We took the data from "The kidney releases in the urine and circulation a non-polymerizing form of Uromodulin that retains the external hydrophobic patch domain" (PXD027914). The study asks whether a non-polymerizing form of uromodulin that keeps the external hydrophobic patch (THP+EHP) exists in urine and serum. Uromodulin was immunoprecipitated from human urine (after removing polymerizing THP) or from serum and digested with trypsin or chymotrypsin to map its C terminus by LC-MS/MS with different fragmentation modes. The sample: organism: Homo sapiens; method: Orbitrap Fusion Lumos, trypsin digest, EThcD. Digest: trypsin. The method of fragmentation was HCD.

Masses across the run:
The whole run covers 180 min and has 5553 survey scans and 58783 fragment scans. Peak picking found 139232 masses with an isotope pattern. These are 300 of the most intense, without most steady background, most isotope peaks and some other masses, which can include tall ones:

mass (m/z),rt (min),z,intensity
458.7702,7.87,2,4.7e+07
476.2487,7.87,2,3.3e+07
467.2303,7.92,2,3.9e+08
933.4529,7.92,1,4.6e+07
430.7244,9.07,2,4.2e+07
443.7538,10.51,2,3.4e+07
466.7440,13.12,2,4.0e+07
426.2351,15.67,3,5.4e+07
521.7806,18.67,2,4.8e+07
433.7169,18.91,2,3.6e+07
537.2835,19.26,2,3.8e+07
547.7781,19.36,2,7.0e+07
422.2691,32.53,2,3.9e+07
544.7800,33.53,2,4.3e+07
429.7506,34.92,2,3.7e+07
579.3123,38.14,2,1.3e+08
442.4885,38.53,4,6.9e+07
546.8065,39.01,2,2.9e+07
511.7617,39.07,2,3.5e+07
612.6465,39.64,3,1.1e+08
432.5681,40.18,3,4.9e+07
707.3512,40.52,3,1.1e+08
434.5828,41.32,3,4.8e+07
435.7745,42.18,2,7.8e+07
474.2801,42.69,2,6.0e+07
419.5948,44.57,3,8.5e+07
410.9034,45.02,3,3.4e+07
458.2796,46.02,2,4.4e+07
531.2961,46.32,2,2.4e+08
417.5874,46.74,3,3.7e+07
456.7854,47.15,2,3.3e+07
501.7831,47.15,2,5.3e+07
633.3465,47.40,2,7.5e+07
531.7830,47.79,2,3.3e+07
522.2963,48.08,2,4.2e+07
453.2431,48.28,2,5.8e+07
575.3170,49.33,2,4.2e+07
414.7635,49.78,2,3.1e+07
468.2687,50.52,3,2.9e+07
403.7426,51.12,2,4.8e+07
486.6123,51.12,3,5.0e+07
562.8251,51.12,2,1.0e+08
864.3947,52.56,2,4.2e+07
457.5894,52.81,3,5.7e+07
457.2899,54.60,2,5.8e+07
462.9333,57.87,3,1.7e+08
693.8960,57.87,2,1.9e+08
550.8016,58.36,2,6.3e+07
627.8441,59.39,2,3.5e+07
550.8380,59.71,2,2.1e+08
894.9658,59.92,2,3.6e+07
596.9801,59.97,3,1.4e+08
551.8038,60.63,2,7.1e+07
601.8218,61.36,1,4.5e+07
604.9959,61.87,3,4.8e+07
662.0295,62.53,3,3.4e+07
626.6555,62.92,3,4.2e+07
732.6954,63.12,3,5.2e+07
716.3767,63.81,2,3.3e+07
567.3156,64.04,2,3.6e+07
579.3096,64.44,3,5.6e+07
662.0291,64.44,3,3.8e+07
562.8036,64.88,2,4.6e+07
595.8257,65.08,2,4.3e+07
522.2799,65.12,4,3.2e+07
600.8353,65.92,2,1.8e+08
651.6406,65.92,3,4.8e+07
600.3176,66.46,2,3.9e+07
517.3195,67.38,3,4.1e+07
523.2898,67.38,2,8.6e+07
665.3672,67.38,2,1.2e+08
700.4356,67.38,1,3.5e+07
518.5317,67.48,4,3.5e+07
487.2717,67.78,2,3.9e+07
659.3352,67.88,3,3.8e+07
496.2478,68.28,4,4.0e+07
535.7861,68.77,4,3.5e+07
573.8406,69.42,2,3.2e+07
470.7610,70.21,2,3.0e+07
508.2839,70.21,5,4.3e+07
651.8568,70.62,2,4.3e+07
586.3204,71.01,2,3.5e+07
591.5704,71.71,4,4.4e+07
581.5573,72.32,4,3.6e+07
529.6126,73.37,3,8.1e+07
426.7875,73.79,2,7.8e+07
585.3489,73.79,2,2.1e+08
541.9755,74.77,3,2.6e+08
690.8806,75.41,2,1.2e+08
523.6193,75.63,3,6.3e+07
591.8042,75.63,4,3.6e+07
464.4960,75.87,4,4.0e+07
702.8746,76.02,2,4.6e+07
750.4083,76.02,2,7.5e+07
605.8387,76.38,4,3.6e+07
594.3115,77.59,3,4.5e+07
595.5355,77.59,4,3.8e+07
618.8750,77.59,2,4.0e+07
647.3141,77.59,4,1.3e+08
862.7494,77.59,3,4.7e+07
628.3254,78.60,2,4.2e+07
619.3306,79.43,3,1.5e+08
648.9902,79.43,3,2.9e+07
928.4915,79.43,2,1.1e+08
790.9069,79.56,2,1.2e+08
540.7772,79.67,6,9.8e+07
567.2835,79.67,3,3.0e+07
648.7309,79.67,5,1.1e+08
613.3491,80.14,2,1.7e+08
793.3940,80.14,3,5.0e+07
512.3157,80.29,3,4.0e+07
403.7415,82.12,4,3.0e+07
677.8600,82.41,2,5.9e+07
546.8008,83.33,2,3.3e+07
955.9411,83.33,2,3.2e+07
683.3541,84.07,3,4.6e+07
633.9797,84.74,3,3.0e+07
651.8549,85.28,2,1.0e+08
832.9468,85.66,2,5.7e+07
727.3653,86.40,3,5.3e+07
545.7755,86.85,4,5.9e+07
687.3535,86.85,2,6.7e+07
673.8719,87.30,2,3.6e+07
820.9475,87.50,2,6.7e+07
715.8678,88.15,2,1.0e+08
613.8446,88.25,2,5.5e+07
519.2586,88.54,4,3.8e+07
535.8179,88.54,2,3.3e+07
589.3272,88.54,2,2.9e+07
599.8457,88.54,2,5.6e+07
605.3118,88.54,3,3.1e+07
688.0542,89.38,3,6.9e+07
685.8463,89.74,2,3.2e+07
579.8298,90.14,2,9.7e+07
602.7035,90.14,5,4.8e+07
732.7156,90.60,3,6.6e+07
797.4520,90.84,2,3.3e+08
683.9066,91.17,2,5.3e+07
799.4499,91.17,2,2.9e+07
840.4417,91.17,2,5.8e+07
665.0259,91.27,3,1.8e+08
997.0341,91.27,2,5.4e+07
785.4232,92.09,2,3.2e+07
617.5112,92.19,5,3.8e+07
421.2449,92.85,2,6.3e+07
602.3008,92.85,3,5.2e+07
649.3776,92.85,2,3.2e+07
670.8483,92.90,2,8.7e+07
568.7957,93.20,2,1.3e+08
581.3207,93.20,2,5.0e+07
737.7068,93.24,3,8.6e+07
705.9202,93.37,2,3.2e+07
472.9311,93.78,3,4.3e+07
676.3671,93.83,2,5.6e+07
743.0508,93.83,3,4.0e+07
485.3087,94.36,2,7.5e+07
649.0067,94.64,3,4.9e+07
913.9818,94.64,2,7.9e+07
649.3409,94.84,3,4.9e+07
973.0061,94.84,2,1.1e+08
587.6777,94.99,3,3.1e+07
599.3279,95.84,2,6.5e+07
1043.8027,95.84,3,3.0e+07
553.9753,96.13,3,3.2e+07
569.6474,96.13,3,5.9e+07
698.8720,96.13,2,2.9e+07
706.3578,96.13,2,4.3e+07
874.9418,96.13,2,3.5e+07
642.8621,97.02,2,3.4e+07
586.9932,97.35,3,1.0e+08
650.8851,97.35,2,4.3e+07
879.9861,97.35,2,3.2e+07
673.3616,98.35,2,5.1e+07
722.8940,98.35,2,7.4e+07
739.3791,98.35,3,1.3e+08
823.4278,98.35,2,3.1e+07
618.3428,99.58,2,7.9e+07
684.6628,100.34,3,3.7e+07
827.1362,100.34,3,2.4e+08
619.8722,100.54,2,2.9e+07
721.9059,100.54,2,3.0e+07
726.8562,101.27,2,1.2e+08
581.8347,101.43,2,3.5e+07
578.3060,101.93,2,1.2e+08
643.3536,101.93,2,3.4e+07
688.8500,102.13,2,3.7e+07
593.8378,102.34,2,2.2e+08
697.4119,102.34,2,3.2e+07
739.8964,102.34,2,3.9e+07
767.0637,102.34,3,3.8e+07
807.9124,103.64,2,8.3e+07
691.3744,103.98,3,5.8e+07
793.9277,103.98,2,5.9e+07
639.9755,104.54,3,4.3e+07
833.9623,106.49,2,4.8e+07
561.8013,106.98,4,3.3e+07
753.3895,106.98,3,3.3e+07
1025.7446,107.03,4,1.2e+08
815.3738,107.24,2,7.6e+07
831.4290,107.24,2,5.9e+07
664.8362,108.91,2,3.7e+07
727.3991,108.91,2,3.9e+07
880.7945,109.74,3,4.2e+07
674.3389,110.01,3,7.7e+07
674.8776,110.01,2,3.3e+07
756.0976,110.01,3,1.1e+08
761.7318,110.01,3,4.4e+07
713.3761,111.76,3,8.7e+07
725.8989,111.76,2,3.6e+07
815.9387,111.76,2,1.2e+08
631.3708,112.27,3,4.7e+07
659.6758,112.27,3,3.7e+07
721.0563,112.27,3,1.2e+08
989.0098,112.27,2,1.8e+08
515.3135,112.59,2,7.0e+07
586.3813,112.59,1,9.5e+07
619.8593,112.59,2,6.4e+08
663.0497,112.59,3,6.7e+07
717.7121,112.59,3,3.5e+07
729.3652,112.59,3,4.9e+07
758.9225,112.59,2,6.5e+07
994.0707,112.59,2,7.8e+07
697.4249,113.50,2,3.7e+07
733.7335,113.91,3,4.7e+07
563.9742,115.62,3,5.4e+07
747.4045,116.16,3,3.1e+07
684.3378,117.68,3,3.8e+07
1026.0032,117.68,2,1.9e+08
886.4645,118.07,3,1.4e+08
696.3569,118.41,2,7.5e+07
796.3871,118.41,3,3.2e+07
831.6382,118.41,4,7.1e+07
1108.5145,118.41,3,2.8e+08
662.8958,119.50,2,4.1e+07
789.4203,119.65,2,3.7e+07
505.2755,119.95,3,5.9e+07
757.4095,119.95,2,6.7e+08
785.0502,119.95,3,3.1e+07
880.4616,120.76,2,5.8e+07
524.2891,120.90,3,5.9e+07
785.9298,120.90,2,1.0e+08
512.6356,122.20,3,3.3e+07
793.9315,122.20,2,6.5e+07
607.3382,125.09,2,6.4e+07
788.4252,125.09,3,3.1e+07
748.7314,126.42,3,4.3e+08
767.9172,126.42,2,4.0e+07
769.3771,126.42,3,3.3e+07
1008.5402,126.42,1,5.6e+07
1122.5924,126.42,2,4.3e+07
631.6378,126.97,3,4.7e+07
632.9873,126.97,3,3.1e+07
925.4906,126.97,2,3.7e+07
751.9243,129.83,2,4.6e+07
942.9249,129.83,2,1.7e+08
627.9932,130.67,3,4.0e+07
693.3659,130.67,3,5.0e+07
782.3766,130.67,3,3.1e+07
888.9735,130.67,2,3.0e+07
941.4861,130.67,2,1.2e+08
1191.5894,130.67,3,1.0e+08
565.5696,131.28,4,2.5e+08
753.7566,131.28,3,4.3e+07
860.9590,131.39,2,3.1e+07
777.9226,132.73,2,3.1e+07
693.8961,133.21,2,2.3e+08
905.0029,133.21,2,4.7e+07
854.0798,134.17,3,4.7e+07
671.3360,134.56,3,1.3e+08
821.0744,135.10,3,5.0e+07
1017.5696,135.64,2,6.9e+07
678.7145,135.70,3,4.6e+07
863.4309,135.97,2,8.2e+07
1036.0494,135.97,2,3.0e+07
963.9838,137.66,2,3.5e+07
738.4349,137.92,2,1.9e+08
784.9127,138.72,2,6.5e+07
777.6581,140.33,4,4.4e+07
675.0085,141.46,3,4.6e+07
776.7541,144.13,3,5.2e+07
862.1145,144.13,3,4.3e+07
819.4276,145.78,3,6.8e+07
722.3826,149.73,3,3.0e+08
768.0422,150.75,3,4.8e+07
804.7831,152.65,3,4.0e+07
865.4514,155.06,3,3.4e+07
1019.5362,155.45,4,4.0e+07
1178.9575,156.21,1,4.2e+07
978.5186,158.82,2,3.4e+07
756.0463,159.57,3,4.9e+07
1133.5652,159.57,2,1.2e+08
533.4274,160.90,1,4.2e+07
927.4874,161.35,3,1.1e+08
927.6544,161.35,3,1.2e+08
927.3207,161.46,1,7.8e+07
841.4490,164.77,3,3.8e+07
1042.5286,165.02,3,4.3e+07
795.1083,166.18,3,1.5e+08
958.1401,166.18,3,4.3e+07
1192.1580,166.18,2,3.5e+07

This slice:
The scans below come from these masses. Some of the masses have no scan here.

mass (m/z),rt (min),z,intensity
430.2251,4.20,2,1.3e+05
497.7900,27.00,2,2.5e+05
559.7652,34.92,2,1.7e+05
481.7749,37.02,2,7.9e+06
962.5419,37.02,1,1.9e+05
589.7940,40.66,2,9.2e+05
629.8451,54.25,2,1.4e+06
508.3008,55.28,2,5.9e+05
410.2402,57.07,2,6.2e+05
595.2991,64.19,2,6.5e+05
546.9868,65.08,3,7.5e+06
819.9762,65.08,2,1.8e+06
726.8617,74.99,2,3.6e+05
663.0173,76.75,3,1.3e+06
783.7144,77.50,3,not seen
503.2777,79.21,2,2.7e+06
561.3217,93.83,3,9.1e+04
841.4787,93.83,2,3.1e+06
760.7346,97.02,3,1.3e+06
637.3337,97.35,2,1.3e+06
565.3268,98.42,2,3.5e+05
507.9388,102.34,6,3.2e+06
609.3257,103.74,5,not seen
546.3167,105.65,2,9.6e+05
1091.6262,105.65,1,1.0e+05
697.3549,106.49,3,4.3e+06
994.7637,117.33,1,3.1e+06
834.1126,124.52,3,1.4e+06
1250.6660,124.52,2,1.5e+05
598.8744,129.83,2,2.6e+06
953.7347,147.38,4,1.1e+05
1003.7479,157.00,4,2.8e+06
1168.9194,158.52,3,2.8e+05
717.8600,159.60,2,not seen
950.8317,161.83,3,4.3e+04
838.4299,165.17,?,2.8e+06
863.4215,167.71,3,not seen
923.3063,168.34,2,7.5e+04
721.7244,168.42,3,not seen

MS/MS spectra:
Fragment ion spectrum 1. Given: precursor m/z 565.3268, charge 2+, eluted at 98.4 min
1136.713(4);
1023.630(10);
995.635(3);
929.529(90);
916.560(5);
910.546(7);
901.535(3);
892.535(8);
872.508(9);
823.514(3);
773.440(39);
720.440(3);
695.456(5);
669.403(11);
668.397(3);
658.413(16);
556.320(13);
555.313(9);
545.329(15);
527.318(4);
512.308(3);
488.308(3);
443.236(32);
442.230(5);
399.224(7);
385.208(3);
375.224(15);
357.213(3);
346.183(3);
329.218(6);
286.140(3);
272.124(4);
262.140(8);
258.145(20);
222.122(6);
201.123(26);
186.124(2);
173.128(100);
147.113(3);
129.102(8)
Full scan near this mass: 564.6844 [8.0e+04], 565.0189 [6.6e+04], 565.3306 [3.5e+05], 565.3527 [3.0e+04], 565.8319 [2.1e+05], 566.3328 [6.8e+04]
Ion assignments: y(1) at 147.11, y(2) at 262.14, y(3) at 375.22, y(4) at 488.31, y(5) at 545.33, y(6) at 658.41, y(7) at 773.44, y(8) at 872.51, y(9) at 929.53, b(2) at 201.12, b(3) at 258.15, b(4) at 357.21, y(1)-H2O at 129.10, y(5)-H2O at 527.32, a(2) at 173.13, a(4) at 329.22, prec-H2O 2+ at 556.32, internal GVD at 272.12, internal DLG at 286.14, internal LGVD at 385.21, internal DLGI at 399.22
Assignment: SLGVDLGIIDK - very strong
Apparently also in the isolation window: RLLVVGGAGSLLLPGGGR, charge 3, m/z 564.68; its peaks: y(4) at 346.18, y(5) at 443.24, y(7) at 669.40, b(7) at 695.46, b(9) at 823.51, b(10) at 910.55, b(11) at 1023.63, b(12) at 1136.71

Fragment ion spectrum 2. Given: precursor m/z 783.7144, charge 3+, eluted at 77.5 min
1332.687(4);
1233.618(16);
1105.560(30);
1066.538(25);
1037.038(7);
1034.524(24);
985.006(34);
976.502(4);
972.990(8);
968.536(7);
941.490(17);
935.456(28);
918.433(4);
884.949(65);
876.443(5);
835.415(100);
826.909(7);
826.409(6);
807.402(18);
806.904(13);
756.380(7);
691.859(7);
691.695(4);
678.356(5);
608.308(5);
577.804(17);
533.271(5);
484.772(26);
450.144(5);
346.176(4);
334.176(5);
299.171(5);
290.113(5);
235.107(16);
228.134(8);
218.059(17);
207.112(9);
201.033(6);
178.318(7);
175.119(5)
Ion assignments: y(1) at 175.12, y(8) at 968.54, y(8) 2+ at 484.77, y(10) 2+ at 577.80, y(12) 2+ at 691.86, y(13) 2+ at 756.38, y(14) 2+ at 806.90, y(15) 2+ at 835.42, y(16) 2+ at 884.95, y(17) 2+ at 941.49, y(18) 2+ at 985.01, y(19) 2+ at 1066.54, b(2) at 218.06, b(17) 2+ at 918.43, y(15)-H2O 2+ at 826.41, y(15)-NH3 2+ at 826.91, y(16)-NH3 2+ at 876.44, y(18)-NH3 2+ at 976.50, b(4)-H2O at 450.14, internal GQI at 299.17, y(14) 2+ isotope at 807.40
Assignment: GC(+57.02)YSLVGTELDADGQIRNPQR - very strong

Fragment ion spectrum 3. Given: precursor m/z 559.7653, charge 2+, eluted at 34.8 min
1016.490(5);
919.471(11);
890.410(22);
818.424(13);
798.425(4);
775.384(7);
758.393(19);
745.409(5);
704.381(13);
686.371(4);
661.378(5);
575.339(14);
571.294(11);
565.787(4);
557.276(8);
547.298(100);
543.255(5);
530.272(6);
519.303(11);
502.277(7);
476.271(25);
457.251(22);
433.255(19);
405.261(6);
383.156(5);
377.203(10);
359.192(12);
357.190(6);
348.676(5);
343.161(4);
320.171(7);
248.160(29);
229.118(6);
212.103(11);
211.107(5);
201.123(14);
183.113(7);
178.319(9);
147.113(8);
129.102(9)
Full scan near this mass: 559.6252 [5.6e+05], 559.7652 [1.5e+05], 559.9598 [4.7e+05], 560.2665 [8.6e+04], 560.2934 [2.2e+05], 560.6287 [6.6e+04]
Ion assignments: y(5) at 457.25, y(6) at 571.29, y(8) at 775.38, y(9) at 890.41, b(2) at 229.12, b(2)-H2O at 211.11, b(4)-H2O at 383.16, a(2) at 201.12
Assignment: EVDGFNPGAGR - strong

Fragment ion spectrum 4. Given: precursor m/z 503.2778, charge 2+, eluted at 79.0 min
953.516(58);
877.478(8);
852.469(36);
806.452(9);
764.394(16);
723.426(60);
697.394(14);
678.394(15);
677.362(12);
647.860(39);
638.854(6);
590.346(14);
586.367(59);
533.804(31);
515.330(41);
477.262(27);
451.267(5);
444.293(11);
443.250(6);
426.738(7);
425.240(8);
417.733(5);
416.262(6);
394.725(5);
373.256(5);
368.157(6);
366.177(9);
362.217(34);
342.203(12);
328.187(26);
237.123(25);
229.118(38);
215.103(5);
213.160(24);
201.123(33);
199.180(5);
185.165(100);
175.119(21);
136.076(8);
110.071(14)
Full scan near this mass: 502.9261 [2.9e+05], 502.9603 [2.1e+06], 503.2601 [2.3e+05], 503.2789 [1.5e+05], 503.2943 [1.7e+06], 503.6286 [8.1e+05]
Ion assignments: y(1) at 175.12, y(3) at 416.26, y(4) at 515.33, y(5) at 678.39, y(6) at 806.45, imm Y at 136.08
Assignment: (+43.01)-GVQYVLQR - very weak

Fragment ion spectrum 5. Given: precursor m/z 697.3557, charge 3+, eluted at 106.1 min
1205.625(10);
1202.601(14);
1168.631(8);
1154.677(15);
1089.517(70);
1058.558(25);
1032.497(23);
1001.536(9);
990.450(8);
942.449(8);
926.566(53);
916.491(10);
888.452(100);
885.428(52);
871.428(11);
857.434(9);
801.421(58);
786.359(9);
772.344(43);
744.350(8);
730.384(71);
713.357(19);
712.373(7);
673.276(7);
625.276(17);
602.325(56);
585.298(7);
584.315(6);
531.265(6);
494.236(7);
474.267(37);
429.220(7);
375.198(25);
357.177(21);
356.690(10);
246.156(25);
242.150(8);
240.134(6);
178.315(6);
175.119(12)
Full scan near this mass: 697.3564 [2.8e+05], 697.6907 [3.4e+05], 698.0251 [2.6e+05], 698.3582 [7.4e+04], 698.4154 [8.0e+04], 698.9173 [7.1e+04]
Ion assignments: y(1) at 175.12, y(2) at 246.16, y(3) at 375.20, y(4) at 474.27, y(5) at 602.33, y(6) at 730.38, y(7) at 801.42, y(8) at 888.45, y(9) at 1001.54, y(10) at 1058.56, y(11) at 1205.63, b(4) at 357.18, b(5) at 494.24, b(6) at 625.28, b(7) at 772.34, b(8) at 885.43, b(9) at 1032.50, b(10) at 1089.52, b(11) at 1202.60, y(5)-H2O at 584.32, y(5)-NH3 at 585.30, y(6)-H2O at 712.37, y(6)-NH3 at 713.36, y(6)-H2O 2+ at 356.69, y(8)-NH3 at 871.43, a(7) at 744.35, a(8) at 857.43
Assignment: VGAEHMFIFGLSAQQVEAR - very strong

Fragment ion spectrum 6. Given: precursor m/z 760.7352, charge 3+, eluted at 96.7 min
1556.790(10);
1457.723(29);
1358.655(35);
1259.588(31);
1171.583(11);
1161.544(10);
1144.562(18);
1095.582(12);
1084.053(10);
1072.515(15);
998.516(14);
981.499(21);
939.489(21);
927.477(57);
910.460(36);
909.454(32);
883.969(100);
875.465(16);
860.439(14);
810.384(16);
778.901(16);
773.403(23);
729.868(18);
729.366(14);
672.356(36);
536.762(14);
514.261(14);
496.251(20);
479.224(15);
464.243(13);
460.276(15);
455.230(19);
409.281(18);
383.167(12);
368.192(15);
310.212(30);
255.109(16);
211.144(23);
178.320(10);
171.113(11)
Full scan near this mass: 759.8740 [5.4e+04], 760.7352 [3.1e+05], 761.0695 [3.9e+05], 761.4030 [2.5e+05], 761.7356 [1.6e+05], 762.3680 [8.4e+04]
Ion assignments: y(4) at 460.28, y(6) at 672.36, y(7) at 773.40, y(8) at 910.46, y(9) at 981.50, y(10) at 1144.56, y(11) at 1259.59, y(12) at 1358.66, y(13) at 1457.72, y(13) 2+ at 729.37, y(14) at 1556.79, y(14) 2+ at 778.90, y(16) 2+ at 883.97, y(18) 2+ at 998.52, y(21) 2+ at 1084.05, b(2) at 171.11, b(6) at 514.26, y(17)-NH3 2+ at 939.49, b(5)-H2O at 368.19, b(6)-H2O at 496.25, internal PL at 211.14, internal PLV at 310.21, internal PLVV at 409.28, y(13) 2+ isotope at 729.87
Assignment: LGGGTQPLVVVDYAHTPDALEK - very strong

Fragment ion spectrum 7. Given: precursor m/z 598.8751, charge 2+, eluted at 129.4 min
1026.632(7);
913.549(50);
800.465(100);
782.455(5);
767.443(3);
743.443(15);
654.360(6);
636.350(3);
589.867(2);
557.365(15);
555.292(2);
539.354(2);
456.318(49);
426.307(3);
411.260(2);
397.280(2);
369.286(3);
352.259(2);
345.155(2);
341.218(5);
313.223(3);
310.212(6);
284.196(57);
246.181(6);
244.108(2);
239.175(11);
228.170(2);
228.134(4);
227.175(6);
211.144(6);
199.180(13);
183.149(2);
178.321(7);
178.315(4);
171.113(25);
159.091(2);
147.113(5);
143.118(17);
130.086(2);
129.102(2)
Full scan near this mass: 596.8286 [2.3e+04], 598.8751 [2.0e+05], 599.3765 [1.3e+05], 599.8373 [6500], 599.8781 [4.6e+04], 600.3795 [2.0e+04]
Ion assignments: y(1) at 147.11, y(2) at 246.18, y(4) at 456.32, y(5) at 557.37, y(6) at 743.44, y(7) at 800.47, y(8) at 913.55, y(9) at 1026.63, b(2) at 171.11, b(3) at 284.20, b(4) at 397.28, y(1)-H2O at 129.10, y(1)-NH3 at 130.09, y(2)-H2O at 228.17, y(5)-H2O at 539.35, y(7)-H2O at 782.46, a(2) at 143.12, a(4) at 369.29, prec-H2O 2+ at 589.87, internal PL-CO at 183.15, internal LL-CO at 199.18, internal PL at 211.14, internal LL at 227.18, internal GW at 244.11, internal PLV at 310.21, internal GWT at 345.16, internal TPLV at 411.26, imm W at 159.09
Assignment: GLLLGWTPLVK - weak or GLLLGWTPIVK - weak
Leucine and isoleucine cannot be told apart here.

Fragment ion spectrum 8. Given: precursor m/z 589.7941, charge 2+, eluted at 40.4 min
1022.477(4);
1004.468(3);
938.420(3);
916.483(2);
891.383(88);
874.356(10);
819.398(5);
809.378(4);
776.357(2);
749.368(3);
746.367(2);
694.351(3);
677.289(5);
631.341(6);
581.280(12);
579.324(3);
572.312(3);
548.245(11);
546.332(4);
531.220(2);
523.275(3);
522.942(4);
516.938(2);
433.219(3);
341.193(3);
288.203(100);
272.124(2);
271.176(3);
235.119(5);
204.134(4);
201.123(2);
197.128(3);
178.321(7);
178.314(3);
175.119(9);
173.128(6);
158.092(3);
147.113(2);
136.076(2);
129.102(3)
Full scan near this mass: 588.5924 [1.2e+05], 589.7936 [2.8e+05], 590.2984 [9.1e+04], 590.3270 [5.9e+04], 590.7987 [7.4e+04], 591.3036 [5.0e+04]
Ion assignments: y(1) at 175.12, y(2) at 288.20, y(5) at 631.34, y(6) at 746.37, y(8) at 1022.48, b(3) at 433.22, b(4) at 548.25, b(5) at 677.29, b(6) at 776.36, b(7) at 891.38, b(8) at 1004.47, y(1)-NH3 at 158.09, y(2)-NH3 at 271.18, b(4)-NH3 at 531.22, b(7)-NH3 at 874.36, prec-NH3 2+ at 581.28
Assignment: RFEDEVDLR - very strong

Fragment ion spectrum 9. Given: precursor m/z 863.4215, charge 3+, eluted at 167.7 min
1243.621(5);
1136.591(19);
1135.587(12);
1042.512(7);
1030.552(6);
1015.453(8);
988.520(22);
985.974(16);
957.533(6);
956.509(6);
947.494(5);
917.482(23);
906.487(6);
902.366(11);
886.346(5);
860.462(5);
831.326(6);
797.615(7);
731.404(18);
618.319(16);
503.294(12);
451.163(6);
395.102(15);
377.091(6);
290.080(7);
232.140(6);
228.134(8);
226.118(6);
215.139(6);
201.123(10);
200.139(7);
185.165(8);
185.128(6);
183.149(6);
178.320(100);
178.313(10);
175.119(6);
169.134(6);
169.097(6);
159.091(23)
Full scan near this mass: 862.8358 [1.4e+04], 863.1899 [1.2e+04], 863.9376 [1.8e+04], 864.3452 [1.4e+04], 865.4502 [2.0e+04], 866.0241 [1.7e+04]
Ion assignments: y(1) at 175.12, y(2) at 232.14, y(5) at 503.29, y(6) at 618.32, y(7) at 731.40, y(8) at 917.48, y(9) at 988.52, y(10) at 1135.59, b(2) at 200.14, imm W at 159.09, y(10) isotope at 1136.59
Assignment: KAMEQDGAALC(+57.02)EFFAWLDSALGR with an M+2 precursor - strong

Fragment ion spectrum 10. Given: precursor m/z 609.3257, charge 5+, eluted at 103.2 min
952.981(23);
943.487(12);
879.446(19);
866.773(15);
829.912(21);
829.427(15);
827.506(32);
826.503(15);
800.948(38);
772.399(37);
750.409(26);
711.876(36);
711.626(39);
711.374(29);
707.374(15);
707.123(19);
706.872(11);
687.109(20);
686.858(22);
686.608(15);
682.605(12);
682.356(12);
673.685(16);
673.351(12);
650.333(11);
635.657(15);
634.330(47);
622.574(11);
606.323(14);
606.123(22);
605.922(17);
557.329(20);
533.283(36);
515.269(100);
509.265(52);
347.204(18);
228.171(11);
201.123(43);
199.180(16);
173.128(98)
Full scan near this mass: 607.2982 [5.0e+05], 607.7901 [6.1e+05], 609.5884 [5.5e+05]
Ion assignments: y(3) at 347.20, y(4) at 533.28, y(5) at 634.33, y(12) 2+ at 772.40, y(12) 3+ at 515.27, y(13) 2+ at 829.91, y(14) 2+ at 879.45, y(15) 2+ at 952.98, y(15) 3+ at 635.66, y(16) 3+ at 673.35, y(20) 3+ at 829.43, b(2) at 201.12, b(5) at 557.33, b(13) 2+ at 750.41, a(2) at 173.13, prec-NH3 5+ at 605.92, internal VK at 228.17, prec-NH3 5+ isotope at 606.12, prec-NH3 5+ 2nd isotope at 606.32, y(16) 3+ isotope at 673.69
Assignment: SLVKEPNKELFVDWRPYLGHTWTAR - strong

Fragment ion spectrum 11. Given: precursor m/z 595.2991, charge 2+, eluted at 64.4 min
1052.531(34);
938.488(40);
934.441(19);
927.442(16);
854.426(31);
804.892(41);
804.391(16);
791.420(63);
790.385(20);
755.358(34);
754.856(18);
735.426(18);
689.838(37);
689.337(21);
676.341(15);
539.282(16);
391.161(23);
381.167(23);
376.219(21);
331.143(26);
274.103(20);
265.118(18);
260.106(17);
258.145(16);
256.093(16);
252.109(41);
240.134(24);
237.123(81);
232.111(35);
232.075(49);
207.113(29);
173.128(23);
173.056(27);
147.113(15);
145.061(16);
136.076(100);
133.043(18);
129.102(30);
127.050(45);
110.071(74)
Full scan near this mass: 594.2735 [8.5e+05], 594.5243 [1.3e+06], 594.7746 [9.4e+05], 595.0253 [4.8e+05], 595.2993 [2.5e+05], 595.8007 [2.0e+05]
Ion assignments: y(7) at 791.42, y(8) at 938.49, y(9) at 1052.53, b(2) at 252.11, b(3)-H2O at 381.17, imm H at 110.07
Assignment: HNFPPFAGFR - moderate
Apparently also in the isolation window: GDVFTC(+57.02)SVMHEALHNHYTQK, charge 4, m/z 594.27; its peaks: y(1) at 147.11, b(2) at 173.06, y(3) at 376.22, y(4) at 539.28, y(5) at 676.34, y(6) at 790.39, y(7) at 927.44

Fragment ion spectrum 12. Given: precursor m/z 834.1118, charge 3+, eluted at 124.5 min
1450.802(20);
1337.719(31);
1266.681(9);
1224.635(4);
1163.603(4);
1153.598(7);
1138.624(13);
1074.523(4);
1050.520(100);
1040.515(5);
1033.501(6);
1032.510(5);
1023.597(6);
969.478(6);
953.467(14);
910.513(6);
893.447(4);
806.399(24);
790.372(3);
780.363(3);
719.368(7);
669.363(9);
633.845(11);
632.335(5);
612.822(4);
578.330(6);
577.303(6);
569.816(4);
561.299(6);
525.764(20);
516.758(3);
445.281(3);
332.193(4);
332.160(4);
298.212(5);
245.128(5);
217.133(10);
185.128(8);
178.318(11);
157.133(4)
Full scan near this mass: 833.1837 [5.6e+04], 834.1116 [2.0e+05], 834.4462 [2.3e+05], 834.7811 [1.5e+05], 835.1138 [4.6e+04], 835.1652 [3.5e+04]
Ion assignments: y(3) at 332.19, y(5) at 561.30, y(6) at 632.34, y(7) at 719.37, y(8) at 806.40, y(9) at 953.47, y(10) at 1050.52, y(10) 2+ at 525.76, y(11) at 1163.60, b(2) at 185.13, b(3) at 298.21, b(4) at 445.28, b(9) at 910.51, b(10) at 1023.60, b(11) at 1138.62, b(11) 2+ at 569.82, b(12) at 1266.68, b(12) 2+ at 633.85, b(13) at 1337.72, b(13) 2+ at 669.36, b(14) at 1450.80, y(10)-H2O at 1032.51, y(10)-NH3 at 1033.50, y(10)-H2O 2+ at 516.76, a(2) at 157.13, internal PF-CO at 217.13, internal PF at 245.13, internal PFS at 332.16
Assignment: LAIFIGHGTLDQALPFSSATQANK - very strong

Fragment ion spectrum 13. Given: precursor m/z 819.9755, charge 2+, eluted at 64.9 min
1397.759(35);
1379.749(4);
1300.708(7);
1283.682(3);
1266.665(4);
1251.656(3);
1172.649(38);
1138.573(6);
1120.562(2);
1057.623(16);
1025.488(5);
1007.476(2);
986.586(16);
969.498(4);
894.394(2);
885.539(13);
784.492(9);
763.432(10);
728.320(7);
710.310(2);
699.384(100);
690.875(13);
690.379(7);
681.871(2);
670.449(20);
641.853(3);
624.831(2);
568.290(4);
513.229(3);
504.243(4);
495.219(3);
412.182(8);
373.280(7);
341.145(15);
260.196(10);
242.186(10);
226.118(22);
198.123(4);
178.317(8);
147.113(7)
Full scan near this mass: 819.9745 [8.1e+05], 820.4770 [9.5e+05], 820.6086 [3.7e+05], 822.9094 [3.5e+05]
Ion assignments: y(1) at 147.11, y(2) at 260.20, y(3) at 373.28, y(6) at 670.45, y(7) at 784.49, y(8) at 885.54, y(9) at 986.59, y(10) at 1057.62, y(11) at 1172.65, y(12) at 1300.71, y(13) at 1397.76, y(13) 2+ at 699.38, y(14) 2+ at 763.43, b(2) at 242.19, b(9) at 969.50, b(12) at 1266.67, b(13) at 1379.75, b(13) 2+ at 690.38, y(12)-NH3 at 1283.68, y(12)-H2O 2+ at 641.85, y(13)-NH3 2+ at 690.88, b(11)-H2O 2+ at 568.29, b(12)-H2O 2+ at 624.83, b(13)-NH3 2+ at 681.87, internal PQ-CO at 198.12, internal PQ at 226.12, internal PQD at 341.15, internal PQDA at 412.18, internal PQDAT at 513.23
Assignment: LKPQDATTNPSLLLK - very strong

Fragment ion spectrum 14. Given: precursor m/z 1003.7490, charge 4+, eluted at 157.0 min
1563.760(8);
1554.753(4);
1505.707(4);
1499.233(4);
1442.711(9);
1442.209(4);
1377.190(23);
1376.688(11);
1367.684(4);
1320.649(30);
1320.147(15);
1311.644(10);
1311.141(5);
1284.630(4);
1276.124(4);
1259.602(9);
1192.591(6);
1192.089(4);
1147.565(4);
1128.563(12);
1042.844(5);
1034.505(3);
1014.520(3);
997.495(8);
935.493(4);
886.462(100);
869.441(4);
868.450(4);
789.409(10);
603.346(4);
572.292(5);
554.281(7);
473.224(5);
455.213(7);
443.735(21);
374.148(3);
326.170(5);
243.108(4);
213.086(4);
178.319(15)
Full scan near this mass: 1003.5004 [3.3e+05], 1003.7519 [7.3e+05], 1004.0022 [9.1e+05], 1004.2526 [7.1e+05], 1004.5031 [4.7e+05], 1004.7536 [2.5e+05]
Ion assignments: y(5) at 603.35, y(7) at 789.41, y(8) at 886.46, y(8) 2+ at 443.74, y(9) at 1014.52, y(10) at 1128.56, y(11) at 1259.60, b(4) at 473.22, b(5) at 572.29, b(13) at 1505.71, b(21) 2+ at 1192.09, b(23) 2+ at 1284.63, b(24) 2+ at 1320.15, b(25) 2+ at 1376.69, b(26) 2+ at 1442.21, b(27) 2+ at 1499.23, y(8)-H2O at 868.45, y(8)-NH3 at 869.44, y(9)-NH3 at 997.50, y(14)-NH3 at 1554.75, b(2)-H2O at 213.09, b(3)-H2O at 326.17, b(4)-H2O at 455.21, b(5)-H2O at 554.28, b(23)-NH3 2+ at 1276.12, b(24)-H2O 2+ at 1311.14, b(24)-NH3 2+ at 1311.64, b(25)-H2O 2+ at 1367.68, internal NQ at 243.11, internal MNQ at 374.15, b(21) 2+ isotope at 1192.59, b(24) 2+ isotope at 1320.65, b(25) 2+ isotope at 1377.19, b(26) 2+ isotope at 1442.71
Assignment: ETLEVLGVHC(+57.02)FGYQASEIVHIGQAIMNQPGEQNTLK with an M+1 precursor - strong

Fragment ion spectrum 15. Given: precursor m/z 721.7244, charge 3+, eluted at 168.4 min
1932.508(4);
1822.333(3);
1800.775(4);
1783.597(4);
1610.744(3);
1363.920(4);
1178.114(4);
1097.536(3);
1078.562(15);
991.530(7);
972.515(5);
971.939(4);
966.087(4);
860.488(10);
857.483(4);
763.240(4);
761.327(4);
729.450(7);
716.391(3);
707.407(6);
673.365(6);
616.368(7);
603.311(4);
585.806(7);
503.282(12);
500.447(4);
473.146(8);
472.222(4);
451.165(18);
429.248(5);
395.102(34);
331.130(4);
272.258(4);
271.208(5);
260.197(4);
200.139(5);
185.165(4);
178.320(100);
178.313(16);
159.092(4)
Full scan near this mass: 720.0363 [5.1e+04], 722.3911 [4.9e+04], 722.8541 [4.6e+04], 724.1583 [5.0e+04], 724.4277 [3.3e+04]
Ion assignments: y(2) at 260.20, y(5) at 503.28, y(6) at 616.37, y(7) at 729.45, y(8) at 860.49, y(9) at 991.53, y(10) at 1078.56, b(7) at 673.37, b(9) at 857.48, b(10) at 972.52, b(5)-NH3 at 472.22
Assignment: QAAAFALLADLSMMLLGGELK - very strong

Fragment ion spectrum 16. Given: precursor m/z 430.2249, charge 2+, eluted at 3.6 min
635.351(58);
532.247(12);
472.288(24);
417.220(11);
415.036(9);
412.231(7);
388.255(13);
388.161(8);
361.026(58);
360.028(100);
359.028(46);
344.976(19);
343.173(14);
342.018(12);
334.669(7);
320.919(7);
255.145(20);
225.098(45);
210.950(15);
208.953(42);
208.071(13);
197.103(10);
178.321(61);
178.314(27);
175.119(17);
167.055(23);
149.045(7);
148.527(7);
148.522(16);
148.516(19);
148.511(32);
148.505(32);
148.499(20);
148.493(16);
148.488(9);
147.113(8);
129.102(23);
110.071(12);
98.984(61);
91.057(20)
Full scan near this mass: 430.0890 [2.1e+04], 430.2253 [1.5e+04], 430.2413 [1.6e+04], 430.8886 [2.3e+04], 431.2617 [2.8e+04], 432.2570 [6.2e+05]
Ion assignments: y(1) at 175.12, y(4) at 472.29, y(5) at 635.35, b(2) at 225.10, b(3) at 388.16, b(6) 2+ at 343.17, y(2)-NH3 at 255.15, a(2) at 197.10, imm H at 110.07
Assignment: SHYVTPR - moderate

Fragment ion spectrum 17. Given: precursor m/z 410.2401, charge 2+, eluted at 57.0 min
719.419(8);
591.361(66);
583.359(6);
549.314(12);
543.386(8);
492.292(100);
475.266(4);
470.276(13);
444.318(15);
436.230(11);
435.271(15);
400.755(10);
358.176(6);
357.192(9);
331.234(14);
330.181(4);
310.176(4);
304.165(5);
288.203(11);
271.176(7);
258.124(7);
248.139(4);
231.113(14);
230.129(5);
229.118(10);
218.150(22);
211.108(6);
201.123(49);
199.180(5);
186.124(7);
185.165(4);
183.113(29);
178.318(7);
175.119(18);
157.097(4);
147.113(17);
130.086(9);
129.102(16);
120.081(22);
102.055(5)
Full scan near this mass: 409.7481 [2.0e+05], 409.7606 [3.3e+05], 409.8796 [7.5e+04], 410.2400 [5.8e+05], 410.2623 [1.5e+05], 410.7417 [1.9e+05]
Ion assignments: y(1) at 175.12, y(2) at 288.20, y(3) at 435.27, y(4) at 492.29, y(5) at 591.36, b(2) at 229.12, y(2)-NH3 at 271.18, y(4)-NH3 at 475.27, b(2)-H2O at 211.11, b(3)-H2O at 310.18, a(1) at 102.06, a(2) at 201.12, internal VG-CO at 129.10, internal VG at 157.10, internal VGF at 304.17, imm F at 120.08
Assignment: EVVGFLR - strong

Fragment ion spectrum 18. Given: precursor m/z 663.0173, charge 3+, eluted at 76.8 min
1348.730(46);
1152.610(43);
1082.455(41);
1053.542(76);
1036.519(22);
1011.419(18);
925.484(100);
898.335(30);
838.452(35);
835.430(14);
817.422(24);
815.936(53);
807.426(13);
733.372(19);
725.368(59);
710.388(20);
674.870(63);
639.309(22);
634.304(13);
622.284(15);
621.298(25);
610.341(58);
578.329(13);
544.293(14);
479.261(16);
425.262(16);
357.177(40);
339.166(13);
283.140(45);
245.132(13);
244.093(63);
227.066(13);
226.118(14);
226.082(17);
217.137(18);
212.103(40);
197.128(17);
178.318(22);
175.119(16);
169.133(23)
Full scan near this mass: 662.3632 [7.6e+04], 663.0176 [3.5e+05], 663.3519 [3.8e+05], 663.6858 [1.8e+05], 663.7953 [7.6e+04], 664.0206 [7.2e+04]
Ion assignments: y(1) at 175.12, y(3) at 425.26, y(5) at 610.34, y(6) at 725.37, y(7) at 838.45, y(8) at 925.48, y(9) at 1053.54, y(10) at 1152.61, y(12) at 1348.73, y(12) 2+ at 674.87, y(13) 2+ at 710.39, y(15) 2+ at 815.94, y(15) 3+ at 544.29, b(2) at 244.09, b(3) at 357.18, b(6) at 639.31, b(8) at 835.43, y(9)-NH3 at 1036.52, y(15)-NH3 2+ at 807.43, b(2)-H2O at 226.08, b(2)-NH3 at 227.07, b(3)-H2O at 339.17, b(6)-H2O at 621.30, b(6)-NH3 at 622.28, b(8)-H2O at 817.42, internal PV-CO at 169.13, internal PV at 197.13, internal PN at 212.10, internal PNA at 283.14, internal PNAPV at 479.26, internal PNAPVV at 578.33
Assignment: QDLPNAPVVQSLDGQHIR - very strong

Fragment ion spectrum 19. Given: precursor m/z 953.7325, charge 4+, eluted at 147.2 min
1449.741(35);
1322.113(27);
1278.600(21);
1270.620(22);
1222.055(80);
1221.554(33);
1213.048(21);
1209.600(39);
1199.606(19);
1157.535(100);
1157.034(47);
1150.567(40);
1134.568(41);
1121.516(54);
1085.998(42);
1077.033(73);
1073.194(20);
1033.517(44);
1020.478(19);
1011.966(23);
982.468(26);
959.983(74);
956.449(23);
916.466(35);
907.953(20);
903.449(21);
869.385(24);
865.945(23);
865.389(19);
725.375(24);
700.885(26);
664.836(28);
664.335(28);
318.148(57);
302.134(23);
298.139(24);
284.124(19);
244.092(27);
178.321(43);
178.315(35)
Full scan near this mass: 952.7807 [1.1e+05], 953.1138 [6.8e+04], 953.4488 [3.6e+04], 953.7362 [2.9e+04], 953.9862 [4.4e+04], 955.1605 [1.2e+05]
Ion assignments: no assignments
Assignment: no peptide assigned

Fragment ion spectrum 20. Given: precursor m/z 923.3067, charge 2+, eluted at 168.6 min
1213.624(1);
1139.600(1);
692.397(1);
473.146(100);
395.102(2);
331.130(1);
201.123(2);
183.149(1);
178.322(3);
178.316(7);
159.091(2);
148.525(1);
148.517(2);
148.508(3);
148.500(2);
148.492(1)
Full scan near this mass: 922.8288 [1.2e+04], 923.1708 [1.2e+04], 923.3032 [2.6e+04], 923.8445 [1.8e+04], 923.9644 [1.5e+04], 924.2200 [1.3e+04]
Ion assignments: no assignments
Assignment: none found

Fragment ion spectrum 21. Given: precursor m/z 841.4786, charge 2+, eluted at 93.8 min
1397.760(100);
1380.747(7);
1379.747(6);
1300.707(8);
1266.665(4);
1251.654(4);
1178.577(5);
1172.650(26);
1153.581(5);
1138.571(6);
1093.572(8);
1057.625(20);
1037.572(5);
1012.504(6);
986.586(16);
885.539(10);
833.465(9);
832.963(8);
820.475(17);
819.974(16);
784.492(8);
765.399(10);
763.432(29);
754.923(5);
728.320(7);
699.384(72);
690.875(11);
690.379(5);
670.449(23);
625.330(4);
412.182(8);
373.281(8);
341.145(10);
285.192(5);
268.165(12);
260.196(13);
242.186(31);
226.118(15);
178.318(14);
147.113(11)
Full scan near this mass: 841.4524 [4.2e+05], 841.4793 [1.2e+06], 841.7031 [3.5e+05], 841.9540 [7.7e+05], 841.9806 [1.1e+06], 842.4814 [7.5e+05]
Against scan 13, this peptide measures about 43.01 Da heavier. Recurring here: that scan's y(8), y(9), y(10), y(11), y(12), y(13), y(13) 2+ and y(14) 2+. Shifted by that mass: scan 13's b(2) to 285.19, b(9) to 1012.50.
Ion assignments: y(1) at 147.11, y(2) at 260.20, y(3) at 373.28, y(6) at 670.45, y(7) at 784.49, y(8) at 885.54, y(9) at 986.59, y(10) at 1057.63, y(11) at 1172.65, y(12) at 1300.71, y(13) at 1397.76, y(13) 2+ at 699.38, y(14) 2+ at 763.43, b(2) at 285.19, b(5) at 625.33, b(9) at 1012.50, y(2)-H2O at 242.19, y(13)-H2O at 1379.75, y(13)-H2O 2+ at 690.38, y(13)-NH3 2+ at 690.88, y(14)-NH3 2+ at 754.92, b(2)-NH3 at 268.17, b(11)-H2O at 1178.58, prec-NH3 2+ at 832.96, internal PQ at 226.12, internal PQD at 341.15, internal PQDA at 412.18, prec-NH3 2+ isotope at 833.47, y(13)-H2O isotope at 1380.75
Assignment: (+43.01)-LKPQDATTNPSLLLK - strong

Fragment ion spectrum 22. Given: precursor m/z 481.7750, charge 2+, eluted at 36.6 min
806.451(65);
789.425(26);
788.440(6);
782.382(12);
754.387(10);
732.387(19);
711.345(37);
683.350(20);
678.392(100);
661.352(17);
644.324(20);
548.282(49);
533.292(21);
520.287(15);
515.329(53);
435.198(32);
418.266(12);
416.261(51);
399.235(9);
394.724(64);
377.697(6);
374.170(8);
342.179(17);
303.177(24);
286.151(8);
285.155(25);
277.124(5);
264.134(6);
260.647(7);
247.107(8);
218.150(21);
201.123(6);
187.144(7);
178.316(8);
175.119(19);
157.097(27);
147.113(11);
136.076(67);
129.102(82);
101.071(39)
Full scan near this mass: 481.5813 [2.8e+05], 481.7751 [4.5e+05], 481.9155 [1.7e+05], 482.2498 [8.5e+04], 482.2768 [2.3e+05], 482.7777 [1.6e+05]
Ion assignments: y(1) at 175.12, y(2) at 303.18, y(3) at 416.26, y(4) at 515.33, y(5) at 678.39, y(6) at 806.45, b(2) at 157.10, b(3) at 285.16, y(2)-NH3 at 286.15, y(3)-NH3 at 399.24, y(6)-NH3 at 789.43, a(2) at 129.10, imm Q at 101.07, imm Y at 136.08
Assignment: GVQYVLQR - very strong
Apparently also in the isolation window: YRDLYAQDSIAK, charge 3, m/z 481.58; its peaks: y(1) at 147.11, y(2) at 218.15, y(4) at 418.27, b(3) at 435.20, y(5) at 533.29, b(4) at 548.28, y(6) at 661.35, b(5) at 711.35, y(7) at 732.39, b(6) at 782.38

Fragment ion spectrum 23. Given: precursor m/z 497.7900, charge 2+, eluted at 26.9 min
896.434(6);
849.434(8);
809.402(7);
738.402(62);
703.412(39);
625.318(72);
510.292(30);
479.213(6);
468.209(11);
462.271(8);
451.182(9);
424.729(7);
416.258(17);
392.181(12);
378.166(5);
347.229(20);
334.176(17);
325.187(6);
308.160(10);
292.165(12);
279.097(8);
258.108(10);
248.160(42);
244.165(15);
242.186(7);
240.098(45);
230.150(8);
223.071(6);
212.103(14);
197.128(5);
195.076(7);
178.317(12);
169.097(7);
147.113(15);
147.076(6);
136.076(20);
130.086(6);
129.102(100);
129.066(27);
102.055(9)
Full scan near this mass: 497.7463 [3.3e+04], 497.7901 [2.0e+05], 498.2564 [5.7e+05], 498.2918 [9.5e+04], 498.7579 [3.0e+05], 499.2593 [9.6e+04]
Ion assignments: y(3) at 334.18, y(4) at 462.27, y(7) at 703.41, y(8) 2+ at 416.26, b(2) at 292.17, imm Y at 136.08
Assignment: YKGAIKPAF - very strong

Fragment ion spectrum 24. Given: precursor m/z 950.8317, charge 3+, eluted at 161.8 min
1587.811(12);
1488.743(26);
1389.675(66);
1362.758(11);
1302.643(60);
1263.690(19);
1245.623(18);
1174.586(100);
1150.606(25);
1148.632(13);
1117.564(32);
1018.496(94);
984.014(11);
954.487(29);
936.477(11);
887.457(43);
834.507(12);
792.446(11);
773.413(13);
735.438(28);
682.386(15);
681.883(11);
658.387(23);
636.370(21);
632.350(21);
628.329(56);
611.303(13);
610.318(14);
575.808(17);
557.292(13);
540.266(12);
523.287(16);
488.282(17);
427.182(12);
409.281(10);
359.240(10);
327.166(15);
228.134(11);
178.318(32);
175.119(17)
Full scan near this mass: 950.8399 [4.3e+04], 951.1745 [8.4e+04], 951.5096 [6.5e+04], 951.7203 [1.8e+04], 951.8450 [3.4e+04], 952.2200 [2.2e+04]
Ion assignments: y(1) at 175.12, y(3) at 359.24, y(4) at 488.28, y(6) at 658.39, y(7) at 773.41, y(8) at 887.46, y(9) at 1018.50, y(10) at 1117.56, y(11) at 1174.59, y(12) at 1245.62, y(13) at 1302.64, y(14) at 1389.68, y(15) at 1488.74, y(16) at 1587.81, b(2) at 228.13, b(5) at 557.29, b(6) at 628.33, b(9) at 954.49, b(11) at 1150.61, b(12) at 1263.69, b(13) at 1362.76, b(4)-NH3 at 427.18, b(5)-NH3 at 540.27, b(6)-H2O at 610.32, b(6)-NH3 at 611.30, b(9)-H2O at 936.48, internal PQT at 327.17, internal PVLV at 409.28, internal PQTPV at 523.29, internal PQTPVL at 636.37
Assignment: QVTDLAPQTPVLVVSGAGVMNDAVEALR - strong

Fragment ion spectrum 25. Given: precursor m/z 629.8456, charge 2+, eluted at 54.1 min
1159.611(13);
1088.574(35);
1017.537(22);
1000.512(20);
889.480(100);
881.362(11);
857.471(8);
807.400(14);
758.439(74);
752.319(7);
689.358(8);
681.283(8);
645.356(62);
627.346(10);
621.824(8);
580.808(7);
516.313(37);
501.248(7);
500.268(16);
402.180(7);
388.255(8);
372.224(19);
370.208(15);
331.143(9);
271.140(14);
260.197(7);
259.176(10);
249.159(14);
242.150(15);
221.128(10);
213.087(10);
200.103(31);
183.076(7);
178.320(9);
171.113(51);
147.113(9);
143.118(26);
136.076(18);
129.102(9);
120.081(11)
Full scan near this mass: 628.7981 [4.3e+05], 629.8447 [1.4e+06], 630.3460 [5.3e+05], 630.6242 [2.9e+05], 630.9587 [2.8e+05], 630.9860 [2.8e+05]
Ion assignments: y(1) at 147.11, y(2) at 260.20, y(3) at 388.26, y(5) at 516.31, y(6) at 645.36, y(7) at 758.44, y(8) at 889.48, y(9) at 1017.54, y(10) at 1088.57, y(11) at 1159.61, b(2) at 171.11, b(3) at 242.15, b(4) at 370.21, b(5) at 501.25, y(1)-H2O at 129.10, y(6)-H2O at 627.35, y(9)-NH3 at 1000.51, y(9)-H2O 2+ at 500.27, a(2) at 143.12, internal AQ at 200.10, internal AAQ at 271.14, internal AQM at 331.14, internal AAQM at 402.18
Assignment: VAAQMIEGAQLK - very strong

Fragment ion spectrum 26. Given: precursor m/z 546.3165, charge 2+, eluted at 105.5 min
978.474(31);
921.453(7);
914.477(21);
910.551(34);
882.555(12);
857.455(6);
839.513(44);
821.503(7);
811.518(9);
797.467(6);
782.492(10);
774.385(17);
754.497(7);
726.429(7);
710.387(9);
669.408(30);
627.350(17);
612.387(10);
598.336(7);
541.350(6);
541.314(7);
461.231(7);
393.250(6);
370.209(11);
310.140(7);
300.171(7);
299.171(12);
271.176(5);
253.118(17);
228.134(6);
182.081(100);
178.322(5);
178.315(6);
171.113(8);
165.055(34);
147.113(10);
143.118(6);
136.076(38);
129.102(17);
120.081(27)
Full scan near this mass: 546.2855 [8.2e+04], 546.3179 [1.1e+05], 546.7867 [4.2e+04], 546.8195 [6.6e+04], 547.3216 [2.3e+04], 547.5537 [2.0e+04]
Ion assignments: y(1) at 182.08, y(2) at 253.12, y(3) at 310.14, b(4) at 541.35, b(5) at 612.39, b(6) at 669.41, b(7) at 782.49, b(8) at 839.51, b(9) at 910.55, b(8)-H2O at 821.50, a(7) at 754.50, a(8) at 811.52, a(9) at 882.56, internal GL-CO at 143.12, internal GL at 171.11, internal GLG at 228.13, internal AGLG at 299.17, internal IW at 300.17, imm Y at 136.08
Assignment: KIWLAGLGAY - very strong

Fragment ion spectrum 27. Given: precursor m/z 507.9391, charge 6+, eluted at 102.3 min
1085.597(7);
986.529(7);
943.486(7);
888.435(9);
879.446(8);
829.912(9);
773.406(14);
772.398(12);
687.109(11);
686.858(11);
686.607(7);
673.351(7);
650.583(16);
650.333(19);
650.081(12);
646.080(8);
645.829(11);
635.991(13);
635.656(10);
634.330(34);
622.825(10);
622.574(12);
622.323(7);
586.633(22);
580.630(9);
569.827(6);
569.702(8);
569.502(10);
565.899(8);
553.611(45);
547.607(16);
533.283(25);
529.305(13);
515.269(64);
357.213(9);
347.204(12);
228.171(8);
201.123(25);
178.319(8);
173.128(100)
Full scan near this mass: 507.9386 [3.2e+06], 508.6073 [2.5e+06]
The same neutral mass as scan 10, at another charge. Shared peaks include that scan's y(4), y(5), y(12) 2+, y(12) 3+, y(13) 2+, y(14) 2+, y(15) 3+ and y(16) 3+.
Ion assignments: y(3) at 347.20, y(4) at 533.28, y(5) at 634.33, y(12) 2+ at 772.40, y(12) 3+ at 515.27, y(13) 2+ at 829.91, y(13) 3+ at 553.61, y(14) 2+ at 879.45, y(14) 3+ at 586.63, y(15) 3+ at 635.66, y(16) 3+ at 673.35, b(2) at 201.12, b(10) 2+ at 569.83, a(2) at 173.13, internal VK at 228.17, internal VKE at 357.21, y(15) 3+ isotope at 635.99
Assignment: SLVKEPNKELFVDWRPYLGHTWTAR - strong

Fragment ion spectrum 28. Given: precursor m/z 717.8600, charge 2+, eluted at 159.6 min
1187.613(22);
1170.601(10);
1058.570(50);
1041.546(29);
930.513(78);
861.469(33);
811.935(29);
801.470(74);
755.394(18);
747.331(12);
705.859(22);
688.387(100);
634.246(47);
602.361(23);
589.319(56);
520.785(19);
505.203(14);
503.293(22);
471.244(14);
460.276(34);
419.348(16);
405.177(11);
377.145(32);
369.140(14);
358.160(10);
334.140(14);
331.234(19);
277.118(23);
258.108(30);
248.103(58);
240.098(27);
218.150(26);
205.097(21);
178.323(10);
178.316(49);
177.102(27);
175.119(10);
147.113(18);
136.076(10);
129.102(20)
Ion assignments: y(1) at 147.11, y(2) at 218.15, y(3) at 331.23, y(4) at 460.28, y(5) at 589.32, y(6) at 688.39, y(7) at 801.47, y(8) at 930.51, y(9) at 1058.57, y(10) at 1187.61, b(2) at 248.10, b(3) at 377.15, b(4) at 505.20, b(5) at 634.25, b(6) at 747.33, y(1)-H2O at 129.10, y(9)-NH3 at 1041.55, y(9)-H2O 2+ at 520.79, internal EQ-H2O at 240.10, internal EQ at 258.11, internal FE at 277.12, internal VEE at 358.16, internal FEQ at 405.18, internal EIVE at 471.24
Assignment: (+43.01)-GFEQEIVEELAK - strong

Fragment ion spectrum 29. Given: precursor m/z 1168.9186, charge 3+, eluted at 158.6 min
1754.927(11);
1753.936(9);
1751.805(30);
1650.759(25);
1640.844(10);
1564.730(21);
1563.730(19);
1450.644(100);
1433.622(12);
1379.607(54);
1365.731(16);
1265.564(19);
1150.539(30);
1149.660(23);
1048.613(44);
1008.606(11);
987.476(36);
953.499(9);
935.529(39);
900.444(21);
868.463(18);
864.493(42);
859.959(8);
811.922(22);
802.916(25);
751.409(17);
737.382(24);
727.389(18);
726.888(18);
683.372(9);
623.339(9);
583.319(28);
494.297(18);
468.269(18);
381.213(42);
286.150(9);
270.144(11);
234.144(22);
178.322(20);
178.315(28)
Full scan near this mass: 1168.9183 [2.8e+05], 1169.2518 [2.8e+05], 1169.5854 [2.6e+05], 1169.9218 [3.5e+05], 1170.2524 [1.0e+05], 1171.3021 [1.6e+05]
Ion assignments: y(2) at 234.14, y(3) at 381.21, y(4) at 494.30, y(5) at 623.34, y(6) at 737.38, y(7) at 900.44, y(8) at 987.48, y(9) at 1150.54, y(10) at 1265.56, y(11) at 1379.61, y(12) at 1450.64, y(13) at 1563.73, y(14) at 1650.76, y(15) at 1751.81, b(2) at 286.15, b(5) at 583.32, b(7) at 751.41, b(8) at 864.49, b(9) at 935.53, b(9) 2+ at 468.27, b(10) at 1048.61, b(11) at 1149.66, b(13) at 1365.73, b(13) 2+ at 683.37, b(14) 2+ at 726.89, b(16) at 1640.84, b(17) at 1753.94, y(12)-NH3 at 1433.62, b(16)-H2O 2+ at 811.92, b(17)-H2O 2+ at 868.46, b(14) 2+ isotope at 727.39, y(13) isotope at 1564.73, b(17) isotope at 1754.93
Assignment: ERPSLPAIALTTDSSTITSIANDYSYNEIFSK - weak or ERPSLPALALTTDSSTITSIANDYSYNEIFSK - weak
Leucine and isoleucine cannot be told apart here.

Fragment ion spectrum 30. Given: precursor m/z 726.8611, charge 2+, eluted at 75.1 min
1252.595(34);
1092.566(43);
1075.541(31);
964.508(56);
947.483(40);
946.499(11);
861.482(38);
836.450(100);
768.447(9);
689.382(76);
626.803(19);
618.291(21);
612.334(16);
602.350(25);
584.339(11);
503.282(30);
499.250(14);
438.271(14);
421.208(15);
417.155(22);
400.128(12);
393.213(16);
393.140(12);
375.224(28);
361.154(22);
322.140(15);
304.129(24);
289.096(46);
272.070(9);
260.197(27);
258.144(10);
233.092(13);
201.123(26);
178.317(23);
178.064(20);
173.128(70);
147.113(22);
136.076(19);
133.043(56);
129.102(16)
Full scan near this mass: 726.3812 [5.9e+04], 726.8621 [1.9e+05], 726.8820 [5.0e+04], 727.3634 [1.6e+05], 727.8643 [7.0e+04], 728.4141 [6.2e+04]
Ion assignments: y(1) at 147.11, y(2) at 260.20, y(3) at 375.22, y(4) at 503.28, y(5) at 602.35, y(6) at 689.38, y(7) at 836.45, y(8) at 964.51, y(9) at 1092.57, y(10) at 1252.60, y(10) 2+ at 626.80, b(2) at 201.12, b(3) at 361.15, y(1)-H2O at 129.10, y(5)-H2O at 584.34, y(8)-H2O at 946.50, y(8)-NH3 at 947.48, y(9)-NH3 at 1075.54, y(10)-NH3 2+ at 618.29, a(2) at 173.13, internal C(+57.02)Q at 289.10, internal C(+57.02)QQ at 417.16, imm C(cam) at 133.04
Assignment: SLC(+57.02)QQFSVQDLK - very strong

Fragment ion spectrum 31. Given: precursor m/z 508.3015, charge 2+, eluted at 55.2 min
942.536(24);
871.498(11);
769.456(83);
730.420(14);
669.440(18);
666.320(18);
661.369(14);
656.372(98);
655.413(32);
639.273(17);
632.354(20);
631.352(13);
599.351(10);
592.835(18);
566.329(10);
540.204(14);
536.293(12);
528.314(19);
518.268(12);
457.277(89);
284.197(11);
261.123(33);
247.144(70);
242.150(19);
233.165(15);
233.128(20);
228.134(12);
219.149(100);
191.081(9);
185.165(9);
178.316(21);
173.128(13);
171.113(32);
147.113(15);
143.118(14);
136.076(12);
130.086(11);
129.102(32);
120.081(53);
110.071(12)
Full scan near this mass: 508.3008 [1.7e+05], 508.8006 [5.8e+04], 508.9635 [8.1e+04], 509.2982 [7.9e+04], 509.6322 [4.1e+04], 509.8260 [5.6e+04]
Ion assignments: y(1) at 147.11, y(5) at 457.28, y(6) at 528.31, y(7) at 599.35, y(9) at 769.46, b(2) at 247.14, b(7) at 656.37, y(1)-H2O at 129.10, y(1)-NH3 at 130.09, a(2) at 219.15, imm F at 120.08
Assignment: VFLGAAPGVGK - very strong
Apparently also in the isolation window: LGAVIEASDVRPAVK, charge 3, m/z 508.96; its peaks: b(2) at 171.11, b(3) at 242.15, y(6) at 669.44, y(8) at 871.50, y(9) at 942.54

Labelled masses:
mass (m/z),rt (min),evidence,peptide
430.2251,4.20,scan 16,SHYVTPR (uncertain)
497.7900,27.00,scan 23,YKGAIKPAF
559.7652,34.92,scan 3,EVDGFNPGAGR
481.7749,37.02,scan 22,GVQYVLQR
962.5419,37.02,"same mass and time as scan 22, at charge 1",GVQYVLQR
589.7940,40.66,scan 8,RFEDEVDLR
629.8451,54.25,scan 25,VAAQMIEGAQLK
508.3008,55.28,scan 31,VFLGAAPGVGK
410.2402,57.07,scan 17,EVVGFLR
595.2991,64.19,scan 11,HNFPPFAGFR (uncertain)
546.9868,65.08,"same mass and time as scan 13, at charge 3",LKPQDATTNPSLLLK
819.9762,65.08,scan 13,LKPQDATTNPSLLLK
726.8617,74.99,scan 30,SLC(+57.02)QQFSVQDLK
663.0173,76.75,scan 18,QDLPNAPVVQSLDGQHIR
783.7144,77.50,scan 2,GC(+57.02)YSLVGTELDADGQIRNPQR
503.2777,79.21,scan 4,(+43.01)-GVQYVLQR (only a guess)
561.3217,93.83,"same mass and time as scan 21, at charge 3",(+43.01)-LKPQDATTNPSLLLK
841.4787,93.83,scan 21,(+43.01)-LKPQDATTNPSLLLK
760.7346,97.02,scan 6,LGGGTQPLVVVDYAHTPDALEK
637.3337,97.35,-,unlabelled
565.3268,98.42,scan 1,SLGVDLGIIDK
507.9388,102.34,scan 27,SLVKEPNKELFVDWRPYLGHTWTAR
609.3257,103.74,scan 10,SLVKEPNKELFVDWRPYLGHTWTAR
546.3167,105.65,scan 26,KIWLAGLGAY
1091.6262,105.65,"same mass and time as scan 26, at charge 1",KIWLAGLGAY
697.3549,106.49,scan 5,VGAEHMFIFGLSAQQVEAR
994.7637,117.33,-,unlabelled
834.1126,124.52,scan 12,LAIFIGHGTLDQALPFSSATQANK
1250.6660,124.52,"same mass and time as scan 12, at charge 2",LAIFIGHGTLDQALPFSSATQANK
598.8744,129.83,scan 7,GLLLGWTPLVK (I or L uncertain)
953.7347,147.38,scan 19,unlabelled
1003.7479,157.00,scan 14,ETLEVLGVHC(+57.02)FGYQASEIVHIGQAIMNQPGEQNTLK with an M+1 precursor
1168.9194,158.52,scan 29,ERPSLPAIALTTDSSTITSIANDYSYNEIFSK (I or L uncertain)
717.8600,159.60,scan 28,(+43.01)-GFEQEIVEELAK
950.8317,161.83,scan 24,QVTDLAPQTPVLVVSGAGVMNDAVEALR
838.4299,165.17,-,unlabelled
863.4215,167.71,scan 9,KAMEQDGAALC(+57.02)EFFAWLDSALGR with an M+2 precursor
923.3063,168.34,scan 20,unlabelled
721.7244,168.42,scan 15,QAAAFALLADLSMMLLGGELK